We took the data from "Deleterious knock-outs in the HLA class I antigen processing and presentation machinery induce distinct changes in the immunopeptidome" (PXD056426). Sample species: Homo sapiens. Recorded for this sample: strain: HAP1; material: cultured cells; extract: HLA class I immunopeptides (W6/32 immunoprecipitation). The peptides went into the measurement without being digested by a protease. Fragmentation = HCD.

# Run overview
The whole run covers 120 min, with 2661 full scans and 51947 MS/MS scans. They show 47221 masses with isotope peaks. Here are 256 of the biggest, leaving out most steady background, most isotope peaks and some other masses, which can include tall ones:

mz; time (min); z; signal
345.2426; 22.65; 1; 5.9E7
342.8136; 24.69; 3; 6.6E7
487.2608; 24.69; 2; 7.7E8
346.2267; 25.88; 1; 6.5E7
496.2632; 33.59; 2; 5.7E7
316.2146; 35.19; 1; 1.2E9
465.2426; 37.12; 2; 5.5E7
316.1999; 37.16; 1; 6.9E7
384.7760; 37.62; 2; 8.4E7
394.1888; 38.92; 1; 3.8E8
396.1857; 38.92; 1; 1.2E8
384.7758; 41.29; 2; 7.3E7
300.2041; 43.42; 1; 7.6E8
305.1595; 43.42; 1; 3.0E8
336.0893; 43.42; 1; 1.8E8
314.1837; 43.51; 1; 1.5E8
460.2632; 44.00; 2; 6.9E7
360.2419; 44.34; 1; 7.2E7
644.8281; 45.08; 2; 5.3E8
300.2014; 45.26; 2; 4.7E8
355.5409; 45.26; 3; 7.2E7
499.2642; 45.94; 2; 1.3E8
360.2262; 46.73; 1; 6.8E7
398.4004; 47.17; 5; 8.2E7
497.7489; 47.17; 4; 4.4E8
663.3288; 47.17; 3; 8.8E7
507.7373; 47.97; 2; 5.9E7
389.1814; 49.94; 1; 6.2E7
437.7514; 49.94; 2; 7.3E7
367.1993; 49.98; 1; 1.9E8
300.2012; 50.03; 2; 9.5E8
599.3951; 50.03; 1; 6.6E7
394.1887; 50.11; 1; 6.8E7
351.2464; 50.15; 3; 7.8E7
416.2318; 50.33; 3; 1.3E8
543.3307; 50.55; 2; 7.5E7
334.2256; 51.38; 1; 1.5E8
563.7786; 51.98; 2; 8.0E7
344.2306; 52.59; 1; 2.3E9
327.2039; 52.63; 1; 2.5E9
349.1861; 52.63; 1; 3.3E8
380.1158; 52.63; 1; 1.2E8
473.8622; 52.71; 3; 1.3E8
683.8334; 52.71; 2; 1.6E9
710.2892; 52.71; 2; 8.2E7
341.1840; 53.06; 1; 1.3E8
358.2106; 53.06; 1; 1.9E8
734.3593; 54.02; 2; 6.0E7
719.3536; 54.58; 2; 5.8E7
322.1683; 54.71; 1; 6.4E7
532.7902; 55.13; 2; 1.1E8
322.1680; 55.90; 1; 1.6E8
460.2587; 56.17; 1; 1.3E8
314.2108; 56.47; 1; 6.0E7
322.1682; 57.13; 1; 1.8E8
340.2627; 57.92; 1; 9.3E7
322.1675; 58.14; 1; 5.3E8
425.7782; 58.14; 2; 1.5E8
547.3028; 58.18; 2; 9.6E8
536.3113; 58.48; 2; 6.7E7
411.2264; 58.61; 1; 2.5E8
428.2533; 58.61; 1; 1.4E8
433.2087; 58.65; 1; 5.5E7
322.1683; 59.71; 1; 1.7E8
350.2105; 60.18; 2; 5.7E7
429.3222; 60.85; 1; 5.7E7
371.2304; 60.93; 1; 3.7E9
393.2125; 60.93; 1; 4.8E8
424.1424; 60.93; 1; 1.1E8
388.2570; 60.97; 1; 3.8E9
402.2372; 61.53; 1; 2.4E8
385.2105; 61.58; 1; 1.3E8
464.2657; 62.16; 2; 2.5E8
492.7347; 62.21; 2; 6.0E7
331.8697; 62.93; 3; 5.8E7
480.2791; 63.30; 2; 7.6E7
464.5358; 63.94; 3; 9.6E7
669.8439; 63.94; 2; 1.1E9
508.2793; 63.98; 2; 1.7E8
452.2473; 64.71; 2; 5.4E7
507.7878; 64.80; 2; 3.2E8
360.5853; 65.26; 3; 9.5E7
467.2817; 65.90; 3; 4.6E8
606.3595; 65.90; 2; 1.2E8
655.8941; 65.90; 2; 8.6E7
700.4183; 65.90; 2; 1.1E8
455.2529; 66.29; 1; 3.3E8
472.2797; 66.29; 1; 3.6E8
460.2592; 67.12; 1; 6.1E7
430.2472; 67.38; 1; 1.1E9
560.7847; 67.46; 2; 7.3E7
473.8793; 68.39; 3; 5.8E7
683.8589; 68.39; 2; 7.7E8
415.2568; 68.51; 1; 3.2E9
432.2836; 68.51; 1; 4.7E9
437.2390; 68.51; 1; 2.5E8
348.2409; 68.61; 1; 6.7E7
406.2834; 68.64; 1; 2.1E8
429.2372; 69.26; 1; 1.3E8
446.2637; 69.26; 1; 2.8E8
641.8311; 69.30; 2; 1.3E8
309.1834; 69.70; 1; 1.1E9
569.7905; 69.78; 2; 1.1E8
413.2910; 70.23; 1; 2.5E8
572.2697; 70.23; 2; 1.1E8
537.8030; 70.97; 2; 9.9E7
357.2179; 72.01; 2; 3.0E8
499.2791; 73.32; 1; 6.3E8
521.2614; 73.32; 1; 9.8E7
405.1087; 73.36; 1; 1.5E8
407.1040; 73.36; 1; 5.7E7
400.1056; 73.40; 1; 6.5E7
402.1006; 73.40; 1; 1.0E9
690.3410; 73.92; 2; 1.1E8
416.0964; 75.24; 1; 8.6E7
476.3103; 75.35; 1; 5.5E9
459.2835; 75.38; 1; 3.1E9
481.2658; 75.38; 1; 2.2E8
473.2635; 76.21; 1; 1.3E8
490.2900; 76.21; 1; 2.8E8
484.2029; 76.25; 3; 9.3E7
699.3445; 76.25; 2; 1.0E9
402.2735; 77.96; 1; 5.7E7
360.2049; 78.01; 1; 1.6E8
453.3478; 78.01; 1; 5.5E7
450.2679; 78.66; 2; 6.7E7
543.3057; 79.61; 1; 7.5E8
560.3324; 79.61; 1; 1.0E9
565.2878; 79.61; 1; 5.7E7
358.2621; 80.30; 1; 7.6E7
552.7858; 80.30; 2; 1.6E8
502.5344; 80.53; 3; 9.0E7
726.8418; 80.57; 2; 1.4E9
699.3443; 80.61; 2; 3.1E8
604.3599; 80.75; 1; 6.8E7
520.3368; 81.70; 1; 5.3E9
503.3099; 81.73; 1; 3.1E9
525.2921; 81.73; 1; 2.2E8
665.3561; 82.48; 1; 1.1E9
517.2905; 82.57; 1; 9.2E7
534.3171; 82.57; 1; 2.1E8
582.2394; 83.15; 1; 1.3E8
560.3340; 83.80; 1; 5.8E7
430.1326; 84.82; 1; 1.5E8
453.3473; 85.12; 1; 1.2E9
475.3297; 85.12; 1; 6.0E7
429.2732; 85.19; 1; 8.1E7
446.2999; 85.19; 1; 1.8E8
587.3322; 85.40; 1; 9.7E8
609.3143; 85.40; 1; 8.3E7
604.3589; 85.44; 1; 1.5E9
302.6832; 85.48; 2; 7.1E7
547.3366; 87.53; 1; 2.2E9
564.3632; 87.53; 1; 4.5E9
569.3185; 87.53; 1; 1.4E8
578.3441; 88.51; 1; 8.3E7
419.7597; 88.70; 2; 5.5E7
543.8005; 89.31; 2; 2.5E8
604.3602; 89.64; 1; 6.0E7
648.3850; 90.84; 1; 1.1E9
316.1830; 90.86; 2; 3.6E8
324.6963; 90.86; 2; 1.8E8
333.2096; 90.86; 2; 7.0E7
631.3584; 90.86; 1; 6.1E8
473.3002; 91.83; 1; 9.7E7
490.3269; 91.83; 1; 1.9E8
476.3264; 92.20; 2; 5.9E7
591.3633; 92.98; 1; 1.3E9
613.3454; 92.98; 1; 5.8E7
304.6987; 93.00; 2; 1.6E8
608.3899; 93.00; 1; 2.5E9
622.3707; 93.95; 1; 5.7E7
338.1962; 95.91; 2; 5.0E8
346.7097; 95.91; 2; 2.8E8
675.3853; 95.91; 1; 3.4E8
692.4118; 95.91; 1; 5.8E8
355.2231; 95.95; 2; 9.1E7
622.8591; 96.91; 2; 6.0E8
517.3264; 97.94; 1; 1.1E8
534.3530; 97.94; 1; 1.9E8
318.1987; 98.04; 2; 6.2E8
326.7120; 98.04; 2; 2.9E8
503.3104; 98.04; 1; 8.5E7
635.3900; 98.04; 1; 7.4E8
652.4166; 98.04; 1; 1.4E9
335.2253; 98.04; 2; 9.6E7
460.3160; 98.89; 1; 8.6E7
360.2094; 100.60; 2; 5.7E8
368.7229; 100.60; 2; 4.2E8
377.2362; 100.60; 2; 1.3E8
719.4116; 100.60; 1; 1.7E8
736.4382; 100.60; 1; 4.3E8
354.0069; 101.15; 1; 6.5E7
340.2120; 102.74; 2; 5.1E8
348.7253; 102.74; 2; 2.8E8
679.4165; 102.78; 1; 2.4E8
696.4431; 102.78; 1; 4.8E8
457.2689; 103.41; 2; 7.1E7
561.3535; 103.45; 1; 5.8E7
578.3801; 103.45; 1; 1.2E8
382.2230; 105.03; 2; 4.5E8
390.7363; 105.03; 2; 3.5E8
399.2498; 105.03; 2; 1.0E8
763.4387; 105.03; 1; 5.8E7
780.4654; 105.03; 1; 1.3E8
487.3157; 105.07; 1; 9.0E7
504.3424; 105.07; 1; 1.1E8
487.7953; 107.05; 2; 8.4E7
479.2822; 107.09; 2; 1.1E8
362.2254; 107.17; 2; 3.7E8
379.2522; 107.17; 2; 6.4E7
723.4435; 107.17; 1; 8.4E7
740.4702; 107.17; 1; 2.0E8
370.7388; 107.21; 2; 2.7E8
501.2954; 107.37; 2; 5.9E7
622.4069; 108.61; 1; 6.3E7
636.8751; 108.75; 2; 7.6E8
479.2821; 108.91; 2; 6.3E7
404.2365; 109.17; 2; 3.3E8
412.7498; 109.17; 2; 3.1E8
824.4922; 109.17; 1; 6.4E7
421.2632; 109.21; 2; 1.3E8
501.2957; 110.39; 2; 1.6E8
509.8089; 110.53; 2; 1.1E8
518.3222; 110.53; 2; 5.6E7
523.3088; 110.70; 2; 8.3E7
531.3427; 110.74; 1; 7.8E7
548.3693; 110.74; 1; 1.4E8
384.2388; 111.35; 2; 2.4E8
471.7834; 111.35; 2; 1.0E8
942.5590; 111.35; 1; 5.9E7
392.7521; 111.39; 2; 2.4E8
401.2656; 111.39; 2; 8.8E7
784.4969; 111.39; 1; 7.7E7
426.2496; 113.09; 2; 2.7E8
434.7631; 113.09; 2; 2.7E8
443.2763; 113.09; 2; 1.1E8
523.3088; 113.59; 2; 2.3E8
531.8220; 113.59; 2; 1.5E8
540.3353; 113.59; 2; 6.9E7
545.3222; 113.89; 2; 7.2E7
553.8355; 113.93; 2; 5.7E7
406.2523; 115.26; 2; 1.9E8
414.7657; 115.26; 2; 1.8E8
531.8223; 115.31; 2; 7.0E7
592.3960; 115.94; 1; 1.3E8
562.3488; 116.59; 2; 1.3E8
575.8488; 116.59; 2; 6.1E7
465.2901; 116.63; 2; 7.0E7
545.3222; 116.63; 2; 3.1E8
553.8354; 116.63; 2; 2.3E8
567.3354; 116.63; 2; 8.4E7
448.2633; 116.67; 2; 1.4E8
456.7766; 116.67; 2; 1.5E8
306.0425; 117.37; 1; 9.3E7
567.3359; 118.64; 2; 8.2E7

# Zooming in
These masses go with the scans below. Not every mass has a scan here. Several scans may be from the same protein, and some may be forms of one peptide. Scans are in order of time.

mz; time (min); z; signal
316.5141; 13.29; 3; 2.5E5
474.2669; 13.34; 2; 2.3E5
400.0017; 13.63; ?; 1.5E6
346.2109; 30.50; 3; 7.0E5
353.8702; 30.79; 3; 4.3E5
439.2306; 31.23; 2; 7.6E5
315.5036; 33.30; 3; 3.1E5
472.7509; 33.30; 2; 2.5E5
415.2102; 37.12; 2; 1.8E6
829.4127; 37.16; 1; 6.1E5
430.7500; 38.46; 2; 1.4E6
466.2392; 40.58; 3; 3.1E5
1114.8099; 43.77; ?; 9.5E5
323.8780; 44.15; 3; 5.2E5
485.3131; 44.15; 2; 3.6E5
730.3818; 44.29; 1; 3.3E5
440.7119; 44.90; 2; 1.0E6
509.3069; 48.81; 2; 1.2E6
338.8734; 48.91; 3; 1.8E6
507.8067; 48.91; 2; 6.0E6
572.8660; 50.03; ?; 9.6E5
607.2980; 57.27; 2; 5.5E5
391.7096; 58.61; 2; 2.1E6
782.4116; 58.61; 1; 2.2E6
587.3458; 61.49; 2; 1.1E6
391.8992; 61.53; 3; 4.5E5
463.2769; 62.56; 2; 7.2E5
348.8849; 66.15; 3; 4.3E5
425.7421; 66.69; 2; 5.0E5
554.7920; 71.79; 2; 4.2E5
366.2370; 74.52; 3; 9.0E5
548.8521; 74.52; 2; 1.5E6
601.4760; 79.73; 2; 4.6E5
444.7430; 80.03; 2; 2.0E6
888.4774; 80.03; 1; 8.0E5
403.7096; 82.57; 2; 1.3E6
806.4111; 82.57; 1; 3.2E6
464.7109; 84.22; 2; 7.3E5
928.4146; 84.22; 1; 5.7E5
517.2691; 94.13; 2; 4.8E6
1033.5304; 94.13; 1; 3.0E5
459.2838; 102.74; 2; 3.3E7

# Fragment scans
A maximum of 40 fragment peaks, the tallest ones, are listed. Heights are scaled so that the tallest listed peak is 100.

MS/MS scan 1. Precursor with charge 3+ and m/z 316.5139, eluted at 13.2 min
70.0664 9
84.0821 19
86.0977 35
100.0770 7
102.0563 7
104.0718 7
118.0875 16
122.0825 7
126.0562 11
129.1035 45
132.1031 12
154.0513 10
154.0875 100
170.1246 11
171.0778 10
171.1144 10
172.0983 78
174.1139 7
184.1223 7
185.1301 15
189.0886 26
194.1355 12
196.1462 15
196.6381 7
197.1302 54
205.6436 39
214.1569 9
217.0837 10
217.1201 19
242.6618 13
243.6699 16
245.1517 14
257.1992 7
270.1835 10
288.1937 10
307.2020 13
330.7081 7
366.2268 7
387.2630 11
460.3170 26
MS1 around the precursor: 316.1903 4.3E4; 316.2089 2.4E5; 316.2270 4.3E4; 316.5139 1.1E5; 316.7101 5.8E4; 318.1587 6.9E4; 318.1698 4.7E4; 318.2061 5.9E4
Ions assigned: 84.0821 -> immonium K-NH3 | 86.0977 -> immonium L/I | 102.0563 -> immonium E | 132.1031 -> y1+ | 189.0886 -> a2+ | 217.0837 -> b2+ | 330.7081 -> y6++ | 366.2268 -> y7++
Sequence: SEASKNAKL
Estimated confidence: good

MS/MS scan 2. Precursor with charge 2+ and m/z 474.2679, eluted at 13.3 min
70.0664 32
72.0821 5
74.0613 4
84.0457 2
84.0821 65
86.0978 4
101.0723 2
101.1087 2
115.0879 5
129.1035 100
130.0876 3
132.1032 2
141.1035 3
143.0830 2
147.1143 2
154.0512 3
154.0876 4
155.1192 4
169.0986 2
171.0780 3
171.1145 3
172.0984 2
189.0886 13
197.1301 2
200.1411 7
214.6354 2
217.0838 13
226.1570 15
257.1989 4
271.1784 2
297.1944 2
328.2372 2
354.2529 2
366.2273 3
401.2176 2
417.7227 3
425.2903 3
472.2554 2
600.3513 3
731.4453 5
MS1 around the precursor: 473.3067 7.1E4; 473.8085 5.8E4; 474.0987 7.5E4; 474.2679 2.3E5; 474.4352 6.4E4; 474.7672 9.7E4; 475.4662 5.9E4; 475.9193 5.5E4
Same neutral mass as scan 1, at another charge and at about the same time. Shared peaks include scan 1's b2+, y1+ and y7++.
Ions assigned: 84.0457 -> immonium E-H2O | 84.0821 -> immonium K-NH3 | 86.0978 -> immonium L/I | 101.1087 -> immonium K | 132.1032 -> y1+ | 189.0886 -> a2+ | 214.6354 -> y4-NH3++ | 217.0838 -> b2+ | 366.2273 -> y7++ | 731.4453 -> y7+
Sequence: SEASKNAKL
Estimated confidence: fair
Alternatives: SEALASTRI (speculative)

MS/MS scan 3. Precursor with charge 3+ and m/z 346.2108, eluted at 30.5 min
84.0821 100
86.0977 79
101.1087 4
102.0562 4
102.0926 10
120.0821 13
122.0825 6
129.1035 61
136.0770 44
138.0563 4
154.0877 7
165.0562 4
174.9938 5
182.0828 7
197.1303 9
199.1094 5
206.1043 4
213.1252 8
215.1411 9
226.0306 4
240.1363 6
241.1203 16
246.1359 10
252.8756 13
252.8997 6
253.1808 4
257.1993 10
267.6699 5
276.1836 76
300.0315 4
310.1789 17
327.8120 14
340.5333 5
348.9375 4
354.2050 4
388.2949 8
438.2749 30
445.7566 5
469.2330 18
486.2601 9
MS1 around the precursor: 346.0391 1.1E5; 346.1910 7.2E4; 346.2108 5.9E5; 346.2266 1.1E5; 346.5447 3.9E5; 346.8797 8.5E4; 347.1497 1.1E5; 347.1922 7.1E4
Ions assigned: 84.0821 -> immonium K-NH3 | 86.0977 -> immonium L/I | 101.1087 -> a1+ | 102.0562 -> immonium E | 136.0770 -> immonium Y | 182.0828 -> y1+ | 240.1363 -> b2-H2O+ | 241.1203 -> b2-NH3+ | 257.1993 -> internal KK | 267.6699 -> y4-NH3++ | 276.1836 -> y4++ | 310.1789 -> y2+ | 340.5333 -> precursor-NH3+++ | 354.2050 -> b3-NH3+ | 438.2749 -> y3+ | 445.7566 -> y7-H2O++ | 469.2330 -> b4-NH3+ | 486.2601 -> b4+
Sequence: KEIDIKKY
Estimated confidence: firm

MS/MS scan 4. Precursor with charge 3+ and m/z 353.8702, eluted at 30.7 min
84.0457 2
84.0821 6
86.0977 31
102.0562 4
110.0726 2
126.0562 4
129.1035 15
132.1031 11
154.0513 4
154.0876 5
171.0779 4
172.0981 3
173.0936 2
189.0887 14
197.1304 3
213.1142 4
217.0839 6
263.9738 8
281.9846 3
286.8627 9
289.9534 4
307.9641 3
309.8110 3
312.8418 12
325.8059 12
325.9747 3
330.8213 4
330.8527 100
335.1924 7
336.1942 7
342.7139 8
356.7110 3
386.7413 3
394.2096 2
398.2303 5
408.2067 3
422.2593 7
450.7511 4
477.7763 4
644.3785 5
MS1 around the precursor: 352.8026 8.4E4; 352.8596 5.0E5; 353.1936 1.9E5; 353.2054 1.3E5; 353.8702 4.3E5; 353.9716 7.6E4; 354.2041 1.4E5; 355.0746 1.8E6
Ions assigned: 84.0457 -> immonium E-H2O | 84.0821 -> immonium K-NH3 | 86.0977 -> immonium L/I | 102.0562 -> immonium E | 132.1031 -> y1+ | 189.0887 -> a2+ | 217.0839 -> b2+ | 386.7413 -> y6++ | 408.2067 -> b7++ | 422.2593 -> y7++ | 477.7763 -> y8-H2O++ | 644.3785 -> y5+
Sequence: SEAKNRELL
Estimated confidence: firm

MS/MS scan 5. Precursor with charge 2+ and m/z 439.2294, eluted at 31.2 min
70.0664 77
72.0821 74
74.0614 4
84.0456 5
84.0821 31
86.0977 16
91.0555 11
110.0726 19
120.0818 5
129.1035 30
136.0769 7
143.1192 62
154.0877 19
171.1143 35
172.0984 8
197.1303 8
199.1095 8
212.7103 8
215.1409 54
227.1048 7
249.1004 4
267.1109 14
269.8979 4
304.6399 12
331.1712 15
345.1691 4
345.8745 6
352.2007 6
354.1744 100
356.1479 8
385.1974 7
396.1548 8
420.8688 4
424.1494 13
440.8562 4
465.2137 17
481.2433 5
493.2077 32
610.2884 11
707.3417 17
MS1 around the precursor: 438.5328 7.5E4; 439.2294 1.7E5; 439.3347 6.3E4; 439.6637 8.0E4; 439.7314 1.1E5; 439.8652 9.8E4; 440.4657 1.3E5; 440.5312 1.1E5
Ions assigned: 70.0664 -> immonium P | 72.0821 -> immonium V | 84.0456 -> immonium E-H2O | 110.0726 -> immonium H | 143.1192 -> a2+ | 171.1143 -> b2+ | 197.1303 -> y2-H2O+ | 199.1095 -> internal PE-CO | 215.1409 -> y2+ | 227.1048 -> internal PE | 249.1004 -> internal EH-H2O | 267.1109 -> internal EH | 345.1691 -> y6-H2O++ | 352.2007 -> y3+ | 354.1744 -> y6++ | 356.1479 -> internal PEE | 396.1548 -> internal EEH | 481.2433 -> y4+ | 493.2077 -> internal PEEH | 610.2884 -> y5+ | 707.3417 -> y6+
Sequence: VAPEEHPV
Estimated confidence: good

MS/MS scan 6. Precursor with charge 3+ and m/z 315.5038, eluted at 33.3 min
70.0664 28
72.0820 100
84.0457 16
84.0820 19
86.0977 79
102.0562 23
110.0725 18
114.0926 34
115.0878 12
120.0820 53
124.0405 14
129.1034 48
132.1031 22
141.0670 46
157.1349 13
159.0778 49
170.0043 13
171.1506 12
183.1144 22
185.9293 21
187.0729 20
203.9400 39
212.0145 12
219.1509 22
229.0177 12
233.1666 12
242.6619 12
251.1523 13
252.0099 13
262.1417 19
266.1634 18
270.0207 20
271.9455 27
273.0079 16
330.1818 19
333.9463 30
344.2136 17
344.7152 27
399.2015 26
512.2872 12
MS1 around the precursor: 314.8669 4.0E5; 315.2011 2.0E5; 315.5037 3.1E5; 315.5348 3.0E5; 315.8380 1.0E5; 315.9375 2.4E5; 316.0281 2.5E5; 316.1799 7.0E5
Ions assigned: 72.0820 -> immonium V | 84.0457 -> immonium E-H2O | 84.0820 -> immonium K-NH3 | 86.0977 -> immonium L/I | 102.0562 -> immonium E | 110.0725 -> immonium H | 120.0820 -> immonium F | 159.0778 -> a2+ | 187.0729 -> b2+ | 262.1417 -> y2+ | 330.1818 -> y5++ | 399.2015 -> y3+ | 512.2872 -> y4+
Sequence: GEVFIHKD
Estimated confidence: firm

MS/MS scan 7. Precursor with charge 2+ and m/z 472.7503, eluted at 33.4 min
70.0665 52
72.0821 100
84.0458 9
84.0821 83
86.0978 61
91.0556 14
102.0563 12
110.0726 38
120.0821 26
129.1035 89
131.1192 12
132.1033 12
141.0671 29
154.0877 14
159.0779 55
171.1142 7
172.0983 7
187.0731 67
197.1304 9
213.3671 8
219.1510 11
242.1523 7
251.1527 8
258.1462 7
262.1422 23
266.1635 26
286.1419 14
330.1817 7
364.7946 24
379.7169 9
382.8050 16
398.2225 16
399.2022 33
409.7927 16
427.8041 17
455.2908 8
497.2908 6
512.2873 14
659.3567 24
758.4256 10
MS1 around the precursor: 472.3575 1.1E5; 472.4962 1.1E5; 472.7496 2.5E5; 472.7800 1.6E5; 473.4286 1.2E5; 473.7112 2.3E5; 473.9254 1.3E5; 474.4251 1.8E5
Same neutral mass as scan 6, in a different charge state and at about the same time. Shared peaks include that scan's b2+, y2+, y3+, y4+ and y5++.
Ions assigned: 72.0821 -> immonium V | 84.0458 -> immonium E-H2O | 84.0821 -> immonium K-NH3 | 86.0978 -> immonium L/I | 102.0563 -> immonium E | 110.0726 -> immonium H | 120.0821 -> immonium F | 159.0779 -> a2+ | 187.0731 -> b2+ | 251.1527 -> internal IH | 258.1462 -> a3+ | 262.1422 -> y2+ | 266.1635 -> internal HK | 286.1419 -> b3+ | 330.1817 -> y5++ | 379.7169 -> y6++ | 398.2225 -> internal FIH | 399.2022 -> y3+ | 497.2908 -> internal VFIH | 512.2873 -> y4+ | 659.3567 -> y5+ | 758.4256 -> y6+
Sequence: GEVFIHKD
Estimated confidence: firm

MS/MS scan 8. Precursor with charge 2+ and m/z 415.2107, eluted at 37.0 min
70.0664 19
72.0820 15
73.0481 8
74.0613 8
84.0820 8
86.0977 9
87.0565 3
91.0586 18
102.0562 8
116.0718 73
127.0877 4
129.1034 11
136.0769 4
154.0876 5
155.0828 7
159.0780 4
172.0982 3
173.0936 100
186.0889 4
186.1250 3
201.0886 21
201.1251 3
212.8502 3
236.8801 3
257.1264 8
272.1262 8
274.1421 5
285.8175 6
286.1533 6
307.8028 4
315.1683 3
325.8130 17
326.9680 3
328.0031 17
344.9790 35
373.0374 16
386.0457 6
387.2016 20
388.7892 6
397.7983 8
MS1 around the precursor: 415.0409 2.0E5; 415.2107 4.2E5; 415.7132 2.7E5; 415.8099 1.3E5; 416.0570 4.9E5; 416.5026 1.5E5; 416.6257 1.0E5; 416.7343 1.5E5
Ions assigned: 70.0664 -> immonium P | 72.0820 -> immonium V | 74.0613 -> immonium T | 87.0565 -> immonium N | 102.0562 -> immonium E | 116.0718 -> y1+ | 155.0828 -> y2-H2O+ | 159.0780 -> internal TG | 173.0936 -> y2+ | 186.0889 -> internal AN | 201.0886 -> b2+ | 201.1251 -> internal VT | 257.1264 -> internal AAN | 272.1262 -> b3+ | 274.1421 -> y3+ | 315.1683 -> internal NVT
Sequence: AEAANVTGP
Estimated confidence: firm

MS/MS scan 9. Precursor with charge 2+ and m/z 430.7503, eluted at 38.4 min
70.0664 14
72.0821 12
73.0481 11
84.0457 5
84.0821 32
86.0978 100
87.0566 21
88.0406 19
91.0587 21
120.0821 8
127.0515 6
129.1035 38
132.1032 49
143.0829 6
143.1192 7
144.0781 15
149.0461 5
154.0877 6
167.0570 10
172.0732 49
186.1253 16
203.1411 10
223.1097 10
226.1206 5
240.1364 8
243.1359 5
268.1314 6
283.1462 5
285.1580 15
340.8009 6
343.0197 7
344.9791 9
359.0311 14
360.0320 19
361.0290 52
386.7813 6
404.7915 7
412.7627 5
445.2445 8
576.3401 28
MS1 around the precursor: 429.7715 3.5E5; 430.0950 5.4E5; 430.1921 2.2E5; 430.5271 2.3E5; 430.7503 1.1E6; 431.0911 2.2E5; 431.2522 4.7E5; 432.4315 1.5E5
Ions assigned: 84.0821 -> immonium K-NH3 | 86.0978 -> immonium L/I | 87.0566 -> a1+ | 132.1032 -> y1+ | 144.0781 -> a2+ | 172.0732 -> b2+ | 186.1253 -> internal GK | 203.1411 -> y2+ | 268.1314 -> b3-NH3+ | 285.1580 -> b3+ | 576.3401 -> y6+
Sequence: NGIGKSTAL
Estimated confidence: fair

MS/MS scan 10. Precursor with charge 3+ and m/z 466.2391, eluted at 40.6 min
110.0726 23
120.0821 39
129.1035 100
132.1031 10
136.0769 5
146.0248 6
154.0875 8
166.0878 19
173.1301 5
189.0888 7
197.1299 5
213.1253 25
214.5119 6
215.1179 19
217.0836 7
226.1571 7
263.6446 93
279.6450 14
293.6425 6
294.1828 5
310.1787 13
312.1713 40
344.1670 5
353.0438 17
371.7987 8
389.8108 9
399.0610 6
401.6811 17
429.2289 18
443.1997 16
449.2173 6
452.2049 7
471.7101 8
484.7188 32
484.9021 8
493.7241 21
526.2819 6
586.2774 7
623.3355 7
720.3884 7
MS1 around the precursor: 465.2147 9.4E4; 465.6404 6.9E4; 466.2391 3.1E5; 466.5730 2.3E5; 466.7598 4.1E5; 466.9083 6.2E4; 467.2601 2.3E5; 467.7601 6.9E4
Ions assigned: 110.0726 -> immonium H | 120.0821 -> immonium F | 136.0769 -> immonium Y | 166.0878 -> y1+ | 197.1299 -> y3++ | 293.6425 -> b4++ | 294.1828 -> y2+ | 344.1670 -> b5++ | 401.6811 -> b6++ | 443.1997 -> b7-H2O++ | 449.2173 -> b3+ | 452.2049 -> b7++ | 493.7241 -> b8-H2O++ | 586.2774 -> b4+
Sequence: REYHTDTTVKF
Estimated confidence: firm

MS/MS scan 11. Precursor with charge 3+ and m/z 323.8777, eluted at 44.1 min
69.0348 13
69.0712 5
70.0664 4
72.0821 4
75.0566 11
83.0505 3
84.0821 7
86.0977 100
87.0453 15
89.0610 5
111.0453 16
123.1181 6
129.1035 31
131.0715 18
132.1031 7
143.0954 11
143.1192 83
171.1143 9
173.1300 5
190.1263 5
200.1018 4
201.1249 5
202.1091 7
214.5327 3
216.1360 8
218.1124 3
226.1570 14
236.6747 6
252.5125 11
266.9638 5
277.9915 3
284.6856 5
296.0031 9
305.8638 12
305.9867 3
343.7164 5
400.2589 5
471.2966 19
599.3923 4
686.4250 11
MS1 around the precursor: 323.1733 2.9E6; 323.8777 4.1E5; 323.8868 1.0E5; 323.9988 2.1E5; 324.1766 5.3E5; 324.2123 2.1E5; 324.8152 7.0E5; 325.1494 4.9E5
Ions assigned: 70.0664 -> immonium P | 84.0821 -> immonium K-NH3 | 86.0977 -> immonium L/I | 132.1031 -> y1+ | 143.1192 -> a2+ | 171.1143 -> b2+ | 173.1300 -> internal IS-CO | 201.1249 -> internal IS | 216.1360 -> internal SK | 226.1570 -> internal KP | 343.7164 -> y6++ | 400.2589 -> y7++ | 471.2966 -> y4+ | 599.3923 -> y5+ | 686.4250 -> y6+
Sequence: GIISKPKNL
Estimated confidence: good

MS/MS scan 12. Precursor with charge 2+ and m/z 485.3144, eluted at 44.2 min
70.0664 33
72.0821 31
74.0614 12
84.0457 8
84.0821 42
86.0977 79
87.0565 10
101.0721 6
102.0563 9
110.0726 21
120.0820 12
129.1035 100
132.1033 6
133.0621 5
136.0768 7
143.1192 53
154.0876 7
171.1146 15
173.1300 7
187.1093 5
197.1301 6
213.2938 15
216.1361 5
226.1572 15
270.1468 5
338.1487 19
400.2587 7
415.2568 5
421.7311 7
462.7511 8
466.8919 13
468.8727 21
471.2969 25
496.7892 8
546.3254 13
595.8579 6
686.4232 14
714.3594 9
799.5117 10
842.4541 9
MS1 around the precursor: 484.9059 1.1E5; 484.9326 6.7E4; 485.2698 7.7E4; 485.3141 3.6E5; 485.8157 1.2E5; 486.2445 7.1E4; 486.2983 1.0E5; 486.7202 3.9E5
The same neutral mass as scan 11, at another charge and at about the same time. The peaks in common include scan 11's b2+, y1+, y4+, y6+ and y7++.
Ions assigned: 70.0664 -> immonium P | 84.0821 -> immonium K-NH3 | 86.0977 -> immonium L/I | 87.0565 -> immonium N | 132.1033 -> y1+ | 143.1192 -> a2+ | 171.1146 -> b2+ | 400.2587 -> y7++ | 471.2969 -> y4+ | 686.4232 -> y6+ | 799.5117 -> y7+
Sequence: GIISKPKNL
Estimated confidence: good

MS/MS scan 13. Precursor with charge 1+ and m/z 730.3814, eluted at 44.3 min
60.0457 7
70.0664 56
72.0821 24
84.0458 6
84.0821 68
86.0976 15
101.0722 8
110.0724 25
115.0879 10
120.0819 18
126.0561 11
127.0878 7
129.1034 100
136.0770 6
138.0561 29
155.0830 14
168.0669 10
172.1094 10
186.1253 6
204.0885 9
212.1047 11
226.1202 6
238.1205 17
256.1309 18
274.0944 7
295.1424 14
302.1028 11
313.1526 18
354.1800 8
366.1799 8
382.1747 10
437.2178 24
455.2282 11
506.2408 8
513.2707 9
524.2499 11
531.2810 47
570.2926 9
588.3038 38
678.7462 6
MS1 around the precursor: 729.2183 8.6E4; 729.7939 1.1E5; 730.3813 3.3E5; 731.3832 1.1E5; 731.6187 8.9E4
Ions assigned: 60.0457 -> immonium S | 70.0664 -> immonium P | 86.0976 -> immonium L/I | 115.0879 -> a2+ | 172.1094 -> a3+ | 212.1047 -> internal GPG | 226.1202 -> internal AGP | 238.1205 -> internal PGT-H2O | 256.1309 -> internal PGT | 313.1526 -> internal GPGT | 354.1800 -> b5+ | 437.2178 -> b6-H2O+ | 455.2282 -> b6+ | 513.2707 -> y6-H2O+ | 524.2499 -> b7-H2O+ | 531.2810 -> y6+ | 570.2926 -> y7-H2O+ | 588.3038 -> y7+
Sequence: AAGPGTSGL
Estimated confidence: good

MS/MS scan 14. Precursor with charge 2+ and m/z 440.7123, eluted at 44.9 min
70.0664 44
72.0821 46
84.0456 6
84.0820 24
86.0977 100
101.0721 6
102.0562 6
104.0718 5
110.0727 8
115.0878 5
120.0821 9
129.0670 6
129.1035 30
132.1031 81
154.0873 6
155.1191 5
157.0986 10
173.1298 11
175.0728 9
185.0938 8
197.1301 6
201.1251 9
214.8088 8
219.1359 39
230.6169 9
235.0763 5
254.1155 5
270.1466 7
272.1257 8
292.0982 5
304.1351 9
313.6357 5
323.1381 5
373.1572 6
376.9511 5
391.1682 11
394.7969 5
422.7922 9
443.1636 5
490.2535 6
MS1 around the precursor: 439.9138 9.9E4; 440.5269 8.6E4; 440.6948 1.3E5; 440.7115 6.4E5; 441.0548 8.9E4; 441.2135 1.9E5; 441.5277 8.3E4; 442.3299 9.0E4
Ions assigned: 70.0664 -> immonium P | 72.0821 -> immonium V | 86.0977 -> immonium L/I | 129.1035 -> a2+ | 132.1031 -> y1+ | 157.0986 -> b2+ | 175.0728 -> internal SS | 185.0938 -> internal SP | 201.1251 -> y2-H2O+ | 219.1359 -> y2+ | 235.0763 -> internal M[Oxidation]S | 254.1155 -> internal SPS-H2O | 272.1257 -> internal SPS | 292.0982 -> internal GM[Oxidation]S | 304.1351 -> b3+ | 373.1572 -> b4-H2O+ | 391.1682 -> b4+ | 490.2535 -> y5+
Sequence: VGM[Oxidation]SPSSSL
Estimated confidence: firm

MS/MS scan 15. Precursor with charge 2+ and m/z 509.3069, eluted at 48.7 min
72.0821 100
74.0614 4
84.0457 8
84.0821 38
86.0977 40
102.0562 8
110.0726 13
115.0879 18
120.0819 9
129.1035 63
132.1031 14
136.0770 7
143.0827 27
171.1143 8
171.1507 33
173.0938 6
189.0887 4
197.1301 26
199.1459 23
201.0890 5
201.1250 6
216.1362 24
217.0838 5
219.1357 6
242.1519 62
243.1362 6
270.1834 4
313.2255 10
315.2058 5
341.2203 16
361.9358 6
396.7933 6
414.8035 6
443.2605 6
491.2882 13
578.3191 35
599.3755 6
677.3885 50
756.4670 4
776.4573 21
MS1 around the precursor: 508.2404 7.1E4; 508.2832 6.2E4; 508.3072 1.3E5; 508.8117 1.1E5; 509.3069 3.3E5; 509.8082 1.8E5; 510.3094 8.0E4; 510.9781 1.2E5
Ions assigned: 72.0821 -> immonium V | 84.0821 -> immonium K-NH3 | 86.0977 -> immonium L/I | 115.0879 -> a2+ | 132.1031 -> y1+ | 143.0827 -> b2+ | 171.1143 -> internal AV | 171.1507 -> internal VV-CO | 199.1459 -> internal VV | 201.1250 -> y2-H2O+ | 216.1362 -> internal SK | 219.1357 -> y2+ | 242.1519 -> b3+ | 270.1834 -> internal AVV | 313.2255 -> a4+ | 315.2058 -> internal VSK | 341.2203 -> b4+ | 491.2882 -> y5+ | 578.3191 -> y6+ | 677.3885 -> y7+ | 776.4573 -> y8+
Sequence: AAVVVSKSGSL
Estimated confidence: firm

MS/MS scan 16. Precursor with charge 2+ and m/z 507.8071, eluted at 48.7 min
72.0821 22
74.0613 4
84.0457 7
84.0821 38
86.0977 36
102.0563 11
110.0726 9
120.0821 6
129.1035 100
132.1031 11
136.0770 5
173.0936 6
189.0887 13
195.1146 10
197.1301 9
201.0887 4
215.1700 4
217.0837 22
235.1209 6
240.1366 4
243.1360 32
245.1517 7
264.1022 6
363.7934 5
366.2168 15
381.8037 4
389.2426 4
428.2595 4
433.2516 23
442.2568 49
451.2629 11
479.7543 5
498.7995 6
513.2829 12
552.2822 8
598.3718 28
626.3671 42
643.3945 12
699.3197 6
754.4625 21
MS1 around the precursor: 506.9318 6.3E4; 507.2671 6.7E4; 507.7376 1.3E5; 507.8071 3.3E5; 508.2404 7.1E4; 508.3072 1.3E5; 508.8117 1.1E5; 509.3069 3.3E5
Ions assigned: 84.0457 -> immonium E-H2O | 84.0821 -> immonium K-NH3 | 86.0977 -> immonium L/I | 102.0563 -> immonium E | 132.1031 -> y1+ | 243.1360 -> y2-H2O+ | 389.2426 -> y3+ | 428.2595 -> internal GIKE | 433.2516 -> b8-H2O++ | 442.2568 -> b8++ | 498.7995 -> precursor-H2O++ | 513.2829 -> b5+ | 598.3718 -> a6+ | 626.3671 -> b6+ | 754.4625 -> b7+
Sequence: REIGGIKEL
Estimated confidence: firm

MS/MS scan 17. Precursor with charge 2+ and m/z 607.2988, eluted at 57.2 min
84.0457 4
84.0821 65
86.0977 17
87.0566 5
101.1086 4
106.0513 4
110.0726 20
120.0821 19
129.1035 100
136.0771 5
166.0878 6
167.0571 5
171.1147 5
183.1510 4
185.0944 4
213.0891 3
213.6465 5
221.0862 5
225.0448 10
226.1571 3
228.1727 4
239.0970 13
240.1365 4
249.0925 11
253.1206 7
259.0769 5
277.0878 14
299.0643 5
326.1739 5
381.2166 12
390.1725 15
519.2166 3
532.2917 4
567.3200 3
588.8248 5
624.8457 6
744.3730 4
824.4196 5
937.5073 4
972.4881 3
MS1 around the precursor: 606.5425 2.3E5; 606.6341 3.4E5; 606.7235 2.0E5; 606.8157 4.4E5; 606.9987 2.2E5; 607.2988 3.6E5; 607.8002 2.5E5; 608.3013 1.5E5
Ions assigned: 84.0457 -> immonium E-H2O | 84.0821 -> immonium K-NH3 | 86.0977 -> immonium L/I | 101.1086 -> immonium K | 120.0821 -> immonium F | 166.0878 -> y1+ | 213.0891 -> b2-CH4SO+ | 249.0925 -> a2+ | 253.1206 -> y2+ | 259.0769 -> b2-H2O+ | 277.0878 -> b2+ | 326.1739 -> b3-CH4SO+ | 381.2166 -> y3+ | 390.1725 -> b3+ | 519.2166 -> b4+ | 567.3200 -> y5+ | 824.4196 -> y7+ | 937.5073 -> y8+
Sequence: M[Oxidation]EIEQSVKSF
Estimated confidence: firm

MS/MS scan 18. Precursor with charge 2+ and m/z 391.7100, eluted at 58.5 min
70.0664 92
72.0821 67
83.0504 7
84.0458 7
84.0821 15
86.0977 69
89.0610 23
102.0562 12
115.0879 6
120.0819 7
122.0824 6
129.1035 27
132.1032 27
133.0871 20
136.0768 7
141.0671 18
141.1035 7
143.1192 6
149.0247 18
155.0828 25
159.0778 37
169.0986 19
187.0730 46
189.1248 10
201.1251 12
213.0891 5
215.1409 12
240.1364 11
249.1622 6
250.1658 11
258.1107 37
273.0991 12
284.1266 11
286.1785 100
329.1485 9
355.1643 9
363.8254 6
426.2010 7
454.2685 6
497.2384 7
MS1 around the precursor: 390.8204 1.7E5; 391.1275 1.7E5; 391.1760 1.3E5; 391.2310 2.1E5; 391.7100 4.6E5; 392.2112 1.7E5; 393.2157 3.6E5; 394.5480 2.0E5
Ions assigned: 70.0664 -> immonium P | 84.0458 -> immonium E-H2O | 86.0977 -> immonium L/I | 102.0562 -> immonium E | 132.1032 -> y1+ | 141.1035 -> internal AP-CO | 155.0828 -> internal PG | 159.0778 -> a2+ | 169.0986 -> internal AP | 187.0730 -> b2+ | 189.1248 -> y2+ | 240.1364 -> internal AAP | 258.1107 -> b3+ | 286.1785 -> y3+ | 329.1485 -> b4+ | 426.2010 -> b5+ | 454.2685 -> y5+ | 497.2384 -> b6+
Sequence: GEAAPAPGL
Estimated confidence: firm

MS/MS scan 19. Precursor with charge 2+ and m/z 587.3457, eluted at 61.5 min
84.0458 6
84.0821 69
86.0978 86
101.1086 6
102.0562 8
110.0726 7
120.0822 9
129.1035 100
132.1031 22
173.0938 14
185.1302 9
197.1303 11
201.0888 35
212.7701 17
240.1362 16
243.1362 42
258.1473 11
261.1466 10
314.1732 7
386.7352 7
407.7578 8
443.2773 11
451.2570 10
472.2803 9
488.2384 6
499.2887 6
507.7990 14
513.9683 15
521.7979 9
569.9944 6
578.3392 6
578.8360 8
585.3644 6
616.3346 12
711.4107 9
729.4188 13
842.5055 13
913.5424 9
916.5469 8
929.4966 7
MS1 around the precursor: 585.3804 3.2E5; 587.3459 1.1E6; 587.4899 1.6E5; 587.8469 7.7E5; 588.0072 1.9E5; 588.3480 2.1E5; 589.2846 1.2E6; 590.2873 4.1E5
Ions assigned: 84.0458 -> immonium E-H2O | 84.0821 -> immonium K-NH3 | 86.0978 -> immonium L/I | 101.1086 -> a1+ | 102.0562 -> immonium E | 132.1031 -> y1+ | 173.0938 -> internal AE-CO | 185.1302 -> internal IA | 201.0888 -> internal AE | 240.1362 -> b2-H2O+ | 243.1362 -> y2-H2O+ | 258.1473 -> b2+ | 261.1466 -> y2+ | 314.1732 -> y3-H2O+ | 472.2803 -> internal TEKI | 488.2384 -> b4+ | 521.7979 -> b9++ | 578.3392 -> precursor-H2O++ | 578.8360 -> precursor-NH3++ | 616.3346 -> b5+ | 711.4107 -> b6-H2O+ | 729.4188 -> b6+ | 842.5055 -> b7+ | 913.5424 -> b8+ | 916.5469 -> y8+
Sequence: KETEKIIAEL
Estimated confidence: firm

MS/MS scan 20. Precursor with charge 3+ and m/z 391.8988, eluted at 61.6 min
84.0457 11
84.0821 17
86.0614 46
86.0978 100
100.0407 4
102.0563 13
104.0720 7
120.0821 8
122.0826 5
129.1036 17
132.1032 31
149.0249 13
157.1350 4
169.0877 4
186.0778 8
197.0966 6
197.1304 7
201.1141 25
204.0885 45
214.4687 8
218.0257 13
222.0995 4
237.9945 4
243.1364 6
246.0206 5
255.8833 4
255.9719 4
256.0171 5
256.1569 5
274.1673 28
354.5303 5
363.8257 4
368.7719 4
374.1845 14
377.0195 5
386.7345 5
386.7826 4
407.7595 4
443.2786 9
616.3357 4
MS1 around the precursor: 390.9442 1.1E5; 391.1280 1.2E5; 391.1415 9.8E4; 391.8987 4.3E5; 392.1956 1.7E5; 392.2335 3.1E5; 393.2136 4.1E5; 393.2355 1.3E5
Ions assigned: 84.0457 -> immonium E-H2O | 84.0821 -> immonium K-NH3 | 86.0978 -> immonium L/I | 102.0563 -> immonium E | 132.1032 -> y1+ | 243.1364 -> y2-H2O+ | 616.3357 -> b5+
Sequence: KETEKIIAEL
Estimated confidence: tentative

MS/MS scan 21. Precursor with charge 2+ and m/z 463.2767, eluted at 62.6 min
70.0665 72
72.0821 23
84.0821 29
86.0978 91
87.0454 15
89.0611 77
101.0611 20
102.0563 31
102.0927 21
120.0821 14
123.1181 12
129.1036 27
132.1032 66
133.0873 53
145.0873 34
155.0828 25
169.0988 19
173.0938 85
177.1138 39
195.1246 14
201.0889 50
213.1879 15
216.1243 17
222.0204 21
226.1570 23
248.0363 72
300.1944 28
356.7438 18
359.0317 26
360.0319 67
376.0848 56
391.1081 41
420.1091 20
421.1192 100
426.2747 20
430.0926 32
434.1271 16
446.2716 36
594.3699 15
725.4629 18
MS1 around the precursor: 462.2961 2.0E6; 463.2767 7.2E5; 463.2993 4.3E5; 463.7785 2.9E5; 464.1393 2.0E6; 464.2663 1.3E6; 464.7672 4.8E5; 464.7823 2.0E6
Ions assigned: 70.0665 -> immonium P | 84.0821 -> immonium K-NH3 | 86.0978 -> immonium L/I | 102.0563 -> immonium E | 132.1032 -> y1+ | 173.0938 -> a2+ | 201.0889 -> b2+ | 300.1944 -> y3+ | 426.2747 -> internal PKSI | 594.3699 -> internal PKSIPA | 725.4629 -> y7+
Sequence: AEPKSIPAL
Estimated confidence: tentative
Alternatives: EASPIKPAL (speculative)

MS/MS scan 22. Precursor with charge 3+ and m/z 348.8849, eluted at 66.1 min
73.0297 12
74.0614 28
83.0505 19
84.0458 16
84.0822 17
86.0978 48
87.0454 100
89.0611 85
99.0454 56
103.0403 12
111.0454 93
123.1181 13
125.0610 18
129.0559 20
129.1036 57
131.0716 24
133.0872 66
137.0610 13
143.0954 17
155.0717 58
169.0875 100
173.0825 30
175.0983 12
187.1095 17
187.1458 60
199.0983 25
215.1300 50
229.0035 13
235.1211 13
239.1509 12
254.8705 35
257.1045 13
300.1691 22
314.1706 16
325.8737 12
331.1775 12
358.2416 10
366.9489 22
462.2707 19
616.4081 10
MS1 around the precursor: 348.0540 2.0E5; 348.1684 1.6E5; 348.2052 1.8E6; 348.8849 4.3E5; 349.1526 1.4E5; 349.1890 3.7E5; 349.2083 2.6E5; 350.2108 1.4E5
Ions assigned: 74.0614 -> a1+ | 84.0458 -> immonium E-H2O | 84.0822 -> immonium K-NH3 | 86.0978 -> immonium L/I | 187.1458 -> a2+ | 358.2416 -> y6++ | 616.4081 -> y5+
Sequence: TIDVKELKV
Estimated confidence: good

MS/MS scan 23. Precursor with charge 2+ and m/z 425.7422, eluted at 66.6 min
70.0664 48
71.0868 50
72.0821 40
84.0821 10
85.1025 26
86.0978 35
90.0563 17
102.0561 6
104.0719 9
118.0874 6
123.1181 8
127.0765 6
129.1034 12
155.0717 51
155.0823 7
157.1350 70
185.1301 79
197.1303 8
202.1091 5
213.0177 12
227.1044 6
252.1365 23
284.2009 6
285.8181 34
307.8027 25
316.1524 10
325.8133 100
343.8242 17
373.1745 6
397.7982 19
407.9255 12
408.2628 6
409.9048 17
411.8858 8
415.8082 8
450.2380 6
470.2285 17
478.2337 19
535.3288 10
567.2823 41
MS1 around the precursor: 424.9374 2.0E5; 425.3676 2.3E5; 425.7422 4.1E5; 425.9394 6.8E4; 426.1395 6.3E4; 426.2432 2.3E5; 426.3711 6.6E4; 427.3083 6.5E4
Ions assigned: 70.0664 -> immonium P | 72.0821 -> immonium V | 86.0978 -> immonium L/I | 90.0563 -> y1+ | 102.0561 -> immonium E | 155.0823 -> internal PG | 157.1350 -> a2+ | 185.1301 -> b2+ | 197.1303 -> internal VP | 227.1044 -> internal PE | 252.1365 -> internal PPG | 284.2009 -> b3+ | 316.1524 -> y3+ | 373.1745 -> y4+ | 470.2285 -> y5+ | 478.2337 -> internal PPGPE | 535.3288 -> b6+ | 567.2823 -> y6+
Sequence: AIVPPGPEA
Estimated confidence: firm

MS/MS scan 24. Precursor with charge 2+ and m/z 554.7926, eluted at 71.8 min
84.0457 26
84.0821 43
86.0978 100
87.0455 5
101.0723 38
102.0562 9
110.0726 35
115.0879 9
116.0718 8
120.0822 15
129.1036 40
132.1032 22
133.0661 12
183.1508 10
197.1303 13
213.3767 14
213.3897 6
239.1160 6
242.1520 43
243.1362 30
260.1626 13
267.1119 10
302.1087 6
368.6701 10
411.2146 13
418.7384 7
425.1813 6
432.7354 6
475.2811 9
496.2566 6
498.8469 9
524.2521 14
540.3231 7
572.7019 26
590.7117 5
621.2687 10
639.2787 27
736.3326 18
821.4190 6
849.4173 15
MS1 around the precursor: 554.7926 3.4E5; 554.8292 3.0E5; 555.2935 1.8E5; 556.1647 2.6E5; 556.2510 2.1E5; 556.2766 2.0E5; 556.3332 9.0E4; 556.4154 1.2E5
Ions assigned: 84.0457 -> immonium E-H2O | 86.0978 -> immonium L/I | 101.0723 -> immonium Q | 102.0562 -> immonium E | 110.0726 -> immonium H | 132.1032 -> y1+ | 239.1160 -> internal TH | 242.1520 -> y2-H2O+ | 243.1362 -> y2-NH3+ | 260.1626 -> y2+ | 368.6701 -> b7++ | 425.1813 -> b4+ | 496.2566 -> a5+ | 524.2521 -> b5+ | 621.2687 -> b6-H2O+ | 639.2787 -> b6+ | 736.3326 -> b7+ | 821.4190 -> a8+ | 849.4173 -> b8+
Sequence: GETHVDPIQL
Estimated confidence: firm

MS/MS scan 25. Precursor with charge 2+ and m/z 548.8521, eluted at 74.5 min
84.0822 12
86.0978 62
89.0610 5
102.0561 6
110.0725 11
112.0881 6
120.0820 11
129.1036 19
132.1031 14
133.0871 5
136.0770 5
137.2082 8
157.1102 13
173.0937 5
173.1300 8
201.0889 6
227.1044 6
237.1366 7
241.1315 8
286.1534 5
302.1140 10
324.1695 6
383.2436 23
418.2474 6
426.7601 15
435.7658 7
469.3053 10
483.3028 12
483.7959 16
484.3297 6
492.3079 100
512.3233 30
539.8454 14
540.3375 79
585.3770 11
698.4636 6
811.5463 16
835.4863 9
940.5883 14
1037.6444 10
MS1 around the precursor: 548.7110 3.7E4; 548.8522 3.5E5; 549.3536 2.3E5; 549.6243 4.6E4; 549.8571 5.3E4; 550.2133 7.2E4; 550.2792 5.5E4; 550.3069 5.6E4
Ions assigned: 86.0978 -> immonium L/I | 102.0561 -> immonium E | 112.0881 -> immonium R-NH3 | 132.1031 -> y1+ | 286.1534 -> b2+ | 383.2436 -> b6++ | 418.2474 -> b7-NH3++ | 426.7601 -> b7++ | 483.3028 -> b8++ | 484.3297 -> a4+ | 512.3233 -> b4+ | 539.8454 -> precursor-H2O++ | 540.3375 -> precursor-NH3++ | 585.3770 -> y5+ | 698.4636 -> y6+ | 811.5463 -> y7+ | 835.4863 -> b7-NH3+ | 940.5883 -> y8+
Sequence: RELIPRSIL
Estimated confidence: firm

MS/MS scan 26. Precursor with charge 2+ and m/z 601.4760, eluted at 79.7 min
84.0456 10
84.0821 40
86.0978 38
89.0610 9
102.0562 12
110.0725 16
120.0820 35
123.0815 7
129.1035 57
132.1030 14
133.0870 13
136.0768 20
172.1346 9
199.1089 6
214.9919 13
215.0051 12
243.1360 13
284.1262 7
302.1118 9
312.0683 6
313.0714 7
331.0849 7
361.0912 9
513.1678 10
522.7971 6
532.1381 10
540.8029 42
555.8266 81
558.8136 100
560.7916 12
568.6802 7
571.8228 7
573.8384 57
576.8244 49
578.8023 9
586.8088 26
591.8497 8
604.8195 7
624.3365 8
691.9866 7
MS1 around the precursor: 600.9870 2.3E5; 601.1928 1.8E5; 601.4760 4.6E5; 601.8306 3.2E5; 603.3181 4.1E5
Ions assigned: none made
Sequence: unassigned

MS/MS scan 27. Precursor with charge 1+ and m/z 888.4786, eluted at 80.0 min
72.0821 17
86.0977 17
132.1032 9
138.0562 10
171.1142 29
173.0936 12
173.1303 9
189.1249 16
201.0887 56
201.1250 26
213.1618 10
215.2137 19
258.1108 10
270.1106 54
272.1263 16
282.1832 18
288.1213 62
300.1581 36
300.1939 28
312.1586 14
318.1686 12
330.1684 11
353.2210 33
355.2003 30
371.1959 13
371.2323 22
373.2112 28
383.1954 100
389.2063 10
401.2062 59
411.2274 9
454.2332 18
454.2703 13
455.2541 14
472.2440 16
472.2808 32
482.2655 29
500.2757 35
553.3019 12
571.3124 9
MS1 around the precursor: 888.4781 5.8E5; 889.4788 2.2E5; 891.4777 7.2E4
Ions assigned: 72.0821 -> immonium V | 86.0977 -> immonium L/I | 132.1032 -> y1+ | 171.1142 -> y2-H2O+ | 173.0936 -> a2+ | 173.1303 -> internal SL-CO | 189.1249 -> y2+ | 201.0887 -> b2+ | 201.1250 -> internal SL | 213.1618 -> internal LV | 258.1108 -> internal AEG | 282.1832 -> internal SLV-H2O | 288.1213 -> b3+ | 300.1581 -> y3-H2O+ | 300.1939 -> internal SLV | 312.1586 -> internal ESL-H2O | 318.1686 -> y3+ | 330.1684 -> internal ESL | 371.1959 -> y4-H2O+ | 371.2323 -> internal SLVA | 373.2112 -> a4+ | 383.1954 -> b4-H2O+ | 389.2063 -> y4+ | 401.2062 -> b4+ | 472.2808 -> a5+ | 482.2655 -> b5-H2O+ | 500.2757 -> b5+ | 553.3019 -> b6-H2O+ | 571.3124 -> b6+
Sequence: AESLVAEGL
Estimated confidence: firm

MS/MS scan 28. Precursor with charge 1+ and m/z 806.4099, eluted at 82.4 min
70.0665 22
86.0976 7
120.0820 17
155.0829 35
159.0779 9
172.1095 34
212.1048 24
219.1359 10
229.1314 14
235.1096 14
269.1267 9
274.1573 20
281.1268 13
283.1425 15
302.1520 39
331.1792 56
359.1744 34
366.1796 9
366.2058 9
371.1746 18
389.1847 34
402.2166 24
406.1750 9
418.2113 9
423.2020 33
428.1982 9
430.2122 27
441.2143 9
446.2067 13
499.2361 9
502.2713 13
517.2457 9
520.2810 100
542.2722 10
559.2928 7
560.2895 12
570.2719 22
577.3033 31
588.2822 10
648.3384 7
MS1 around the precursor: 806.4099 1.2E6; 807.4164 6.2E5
Ions assigned: 70.0665 -> immonium P | 86.0976 -> immonium L/I | 120.0820 -> immonium F | 155.0829 -> internal GP | 159.0779 -> b2+ | 212.1048 -> internal GPG | 219.1359 -> y2+ | 235.1096 -> internal FS | 269.1267 -> b4-H2O+ | 283.1425 -> internal AGPG | 302.1520 -> internal PGF | 359.1744 -> internal GPGF | 366.1796 -> b5-H2O+ | 366.2058 -> y3+ | 389.1847 -> internal PGFS | 423.2020 -> b6-H2O+ | 441.2143 -> b6+ | 502.2713 -> y5-H2O+ | 520.2810 -> y5+ | 559.2928 -> y6-H2O+ | 560.2895 -> a7+ | 570.2719 -> b7-H2O+ | 577.3033 -> y6+ | 588.2822 -> b7+ | 648.3384 -> y7+
Sequence: SAAGPGFSL
Estimated confidence: firm

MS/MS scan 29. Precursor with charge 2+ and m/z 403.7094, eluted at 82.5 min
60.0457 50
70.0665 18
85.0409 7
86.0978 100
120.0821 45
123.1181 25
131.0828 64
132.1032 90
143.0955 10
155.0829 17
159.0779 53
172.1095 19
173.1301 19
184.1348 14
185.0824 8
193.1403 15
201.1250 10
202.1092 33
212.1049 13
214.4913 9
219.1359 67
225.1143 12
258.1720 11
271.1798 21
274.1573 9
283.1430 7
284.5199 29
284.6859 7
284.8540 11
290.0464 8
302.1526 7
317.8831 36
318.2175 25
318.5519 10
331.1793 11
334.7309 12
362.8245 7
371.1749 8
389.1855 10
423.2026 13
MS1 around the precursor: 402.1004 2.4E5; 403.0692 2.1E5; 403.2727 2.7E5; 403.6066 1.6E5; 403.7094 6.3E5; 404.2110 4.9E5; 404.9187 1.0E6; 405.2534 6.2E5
Ions assigned: 60.0457 -> a1+ | 70.0665 -> immonium P | 86.0978 -> immonium L/I | 120.0821 -> immonium F | 131.0828 -> a2+ | 132.1032 -> y1+ | 155.0829 -> internal GP | 159.0779 -> b2+ | 201.1250 -> y2-H2O+ | 212.1049 -> b3-H2O+ | 219.1359 -> y2+ | 283.1430 -> internal AGPG | 302.1526 -> internal PGF | 389.1855 -> internal PGFS | 423.2026 -> b6-H2O+
Sequence: SAAGPGFSL
Estimated confidence: good

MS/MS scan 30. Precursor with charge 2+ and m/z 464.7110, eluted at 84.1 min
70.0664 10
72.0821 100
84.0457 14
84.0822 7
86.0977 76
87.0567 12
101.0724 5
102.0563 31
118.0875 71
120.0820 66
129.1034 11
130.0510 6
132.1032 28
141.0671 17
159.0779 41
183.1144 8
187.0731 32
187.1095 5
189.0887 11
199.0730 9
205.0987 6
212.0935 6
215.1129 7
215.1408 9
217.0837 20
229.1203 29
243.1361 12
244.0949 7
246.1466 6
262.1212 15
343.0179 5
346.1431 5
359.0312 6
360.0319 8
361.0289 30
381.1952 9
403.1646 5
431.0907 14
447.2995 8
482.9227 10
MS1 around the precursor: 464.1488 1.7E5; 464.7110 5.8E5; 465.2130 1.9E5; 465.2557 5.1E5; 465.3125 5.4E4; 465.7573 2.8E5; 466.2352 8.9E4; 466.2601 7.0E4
Ions assigned: 72.0821 -> immonium V | 84.0457 -> immonium E-H2O | 102.0563 -> immonium E | 118.0875 -> y1+ | 120.0820 -> immonium F | 159.0779 -> a2+ | 187.0731 -> b2+ | 189.0887 -> internal SE-CO | 199.0730 -> internal SE-H2O | 205.0987 -> internal FG | 217.0837 -> internal SE | 229.1203 -> y2-H2O+ | 262.1212 -> internal FGG
Sequence: GEFGGFSEV
Estimated confidence: good

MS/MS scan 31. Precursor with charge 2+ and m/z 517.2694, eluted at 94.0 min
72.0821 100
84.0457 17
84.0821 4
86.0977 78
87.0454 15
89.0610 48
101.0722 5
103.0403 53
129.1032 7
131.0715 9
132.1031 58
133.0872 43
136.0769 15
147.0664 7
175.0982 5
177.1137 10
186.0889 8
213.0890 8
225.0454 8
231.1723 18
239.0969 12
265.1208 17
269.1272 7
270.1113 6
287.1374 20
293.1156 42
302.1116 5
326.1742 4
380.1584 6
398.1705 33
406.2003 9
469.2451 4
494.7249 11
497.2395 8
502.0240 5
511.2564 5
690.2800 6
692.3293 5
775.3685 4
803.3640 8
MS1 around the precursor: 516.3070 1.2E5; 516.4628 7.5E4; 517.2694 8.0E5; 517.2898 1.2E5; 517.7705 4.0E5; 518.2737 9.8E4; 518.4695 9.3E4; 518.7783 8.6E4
Ions assigned: 72.0821 -> immonium V | 84.0457 -> immonium E-H2O | 86.0977 -> immonium L/I | 101.0722 -> immonium Q | 132.1031 -> y1+ | 136.0769 -> immonium Y | 186.0889 -> internal GQ | 213.0890 -> internal PD | 231.1723 -> y2+ | 265.1208 -> a2+ | 270.1113 -> internal PDG | 293.1156 -> b2+ | 326.1742 -> internal LPD | 398.1705 -> internal PDGQ | 406.2003 -> b3+ | 497.2395 -> internal PDGQV | 775.3685 -> a7+ | 803.3640 -> b7+
Sequence: YELPDGQVI
Estimated confidence: firm

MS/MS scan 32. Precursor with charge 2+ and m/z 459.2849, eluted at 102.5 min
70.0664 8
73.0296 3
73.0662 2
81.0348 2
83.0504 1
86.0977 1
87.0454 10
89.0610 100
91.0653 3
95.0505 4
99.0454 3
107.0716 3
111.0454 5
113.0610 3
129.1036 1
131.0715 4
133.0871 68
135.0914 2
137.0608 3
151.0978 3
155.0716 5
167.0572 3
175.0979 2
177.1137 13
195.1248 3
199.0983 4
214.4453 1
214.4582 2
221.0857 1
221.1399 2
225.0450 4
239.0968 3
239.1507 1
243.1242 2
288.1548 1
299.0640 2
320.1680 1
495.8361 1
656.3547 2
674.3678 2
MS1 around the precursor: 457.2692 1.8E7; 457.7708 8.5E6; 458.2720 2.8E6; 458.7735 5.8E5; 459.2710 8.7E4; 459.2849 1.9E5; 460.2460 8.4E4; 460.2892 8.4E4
Ions assigned: none made
Sequence: no reliable match

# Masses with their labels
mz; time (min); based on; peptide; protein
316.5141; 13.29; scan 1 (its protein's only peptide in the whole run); SEASKNAKL; WDFY3 (rests on one peptide)
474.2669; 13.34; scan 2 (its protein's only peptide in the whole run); SEASKNAKL (uncertain); WDFY3, if the peptide is right (rests on one peptide)
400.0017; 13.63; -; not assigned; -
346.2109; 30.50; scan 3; KEIDIKKY; CCT3
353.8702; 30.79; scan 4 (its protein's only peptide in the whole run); SEAKNRELL; CDC42BPB (rests on one peptide)
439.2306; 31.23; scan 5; VAPEEHPV; ACTG1 (or a close relative)
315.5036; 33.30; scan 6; GEVFIHKD; NONO
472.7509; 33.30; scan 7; GEVFIHKD; NONO
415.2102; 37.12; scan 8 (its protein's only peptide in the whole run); AEAANVTGP; YBX3 (or a close relative) (rests on one peptide)
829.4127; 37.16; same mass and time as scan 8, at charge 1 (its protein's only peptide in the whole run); AEAANVTGP; YBX3 (or a close relative) (rests on one peptide)
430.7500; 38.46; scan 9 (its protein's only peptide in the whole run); NGIGKSTAL (uncertain); ABCE1, if the peptide is right (rests on one peptide)
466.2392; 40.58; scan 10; REYHTDTTVKF; TOP2A
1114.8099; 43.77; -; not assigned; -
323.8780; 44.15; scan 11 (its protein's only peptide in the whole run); GIISKPKNL; METTL3 (rests on one peptide)
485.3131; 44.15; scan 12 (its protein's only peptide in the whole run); GIISKPKNL; METTL3 (rests on one peptide)
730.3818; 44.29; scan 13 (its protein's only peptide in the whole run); AAGPGTSGL; TNFAIP2 (rests on one peptide)
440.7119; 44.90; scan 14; VGM[Oxidation]SPSSSL; KIF1A
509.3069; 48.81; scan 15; AAVVVSKSGSL; NOLC1
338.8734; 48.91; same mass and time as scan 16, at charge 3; REIGGIKEL; ZFYVE16
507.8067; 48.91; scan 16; REIGGIKEL; ZFYVE16
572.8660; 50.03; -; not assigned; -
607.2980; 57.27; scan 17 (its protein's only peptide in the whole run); M[Oxidation]EIEQSVKSF; KCT2 (or a close relative) (rests on one peptide)
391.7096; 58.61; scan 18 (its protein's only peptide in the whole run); GEAAPAPGL; DMRTA2 (rests on one peptide)
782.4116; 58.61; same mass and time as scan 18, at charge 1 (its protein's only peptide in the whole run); GEAAPAPGL; DMRTA2 (rests on one peptide)
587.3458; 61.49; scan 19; KETEKIIAEL; KIF1A
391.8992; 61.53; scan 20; KETEKIIAEL (uncertain); KIF1A, if the peptide is right
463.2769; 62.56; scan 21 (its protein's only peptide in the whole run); AEPKSIPAL (uncertain); CHAMP1, if the peptide is right (rests on one peptide)
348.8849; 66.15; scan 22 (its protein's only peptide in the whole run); TIDVKELKV; CETN2 (rests on one peptide)
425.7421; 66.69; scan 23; AIVPPGPEA; QKI
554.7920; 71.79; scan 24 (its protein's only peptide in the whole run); GETHVDPIQL; ZFHX4 (rests on one peptide)
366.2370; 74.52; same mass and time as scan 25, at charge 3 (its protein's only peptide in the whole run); RELIPRSIL; LDB1 (rests on one peptide)
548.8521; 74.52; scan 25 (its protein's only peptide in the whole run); RELIPRSIL; LDB1 (rests on one peptide)
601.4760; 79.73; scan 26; not assigned; -
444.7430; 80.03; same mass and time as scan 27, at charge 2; AESLVAEGL; SND1
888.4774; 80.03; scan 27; AESLVAEGL; SND1
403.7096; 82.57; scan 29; SAAGPGFSL; CDK11A (or a close relative)
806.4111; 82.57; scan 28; SAAGPGFSL; CDK11A (or a close relative)
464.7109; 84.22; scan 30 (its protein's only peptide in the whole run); GEFGGFSEV; AFTPH (rests on one peptide)
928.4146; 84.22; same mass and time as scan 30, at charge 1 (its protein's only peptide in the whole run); GEFGGFSEV; AFTPH (rests on one peptide)
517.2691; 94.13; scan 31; YELPDGQVI; ACTG1 (or a close relative)
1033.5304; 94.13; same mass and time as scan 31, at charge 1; YELPDGQVI; ACTG1 (or a close relative)
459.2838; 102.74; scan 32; not assigned; -

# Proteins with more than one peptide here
- Scans 5 and 31: 2 peptides of Actin, cytoplasmic 2 (ACTG1, P63261). These scans cover residues 96-103 and 240-248 of its 375 residues. Each could also come from a close relative.
- Scans 14 and 19: 2 peptides of Kinesin-like protein KIF1A (KIF1A, Q12756). These scans cover residues 399-407 and 438-447 of its 1690 residues. Scan 20 may belong here too.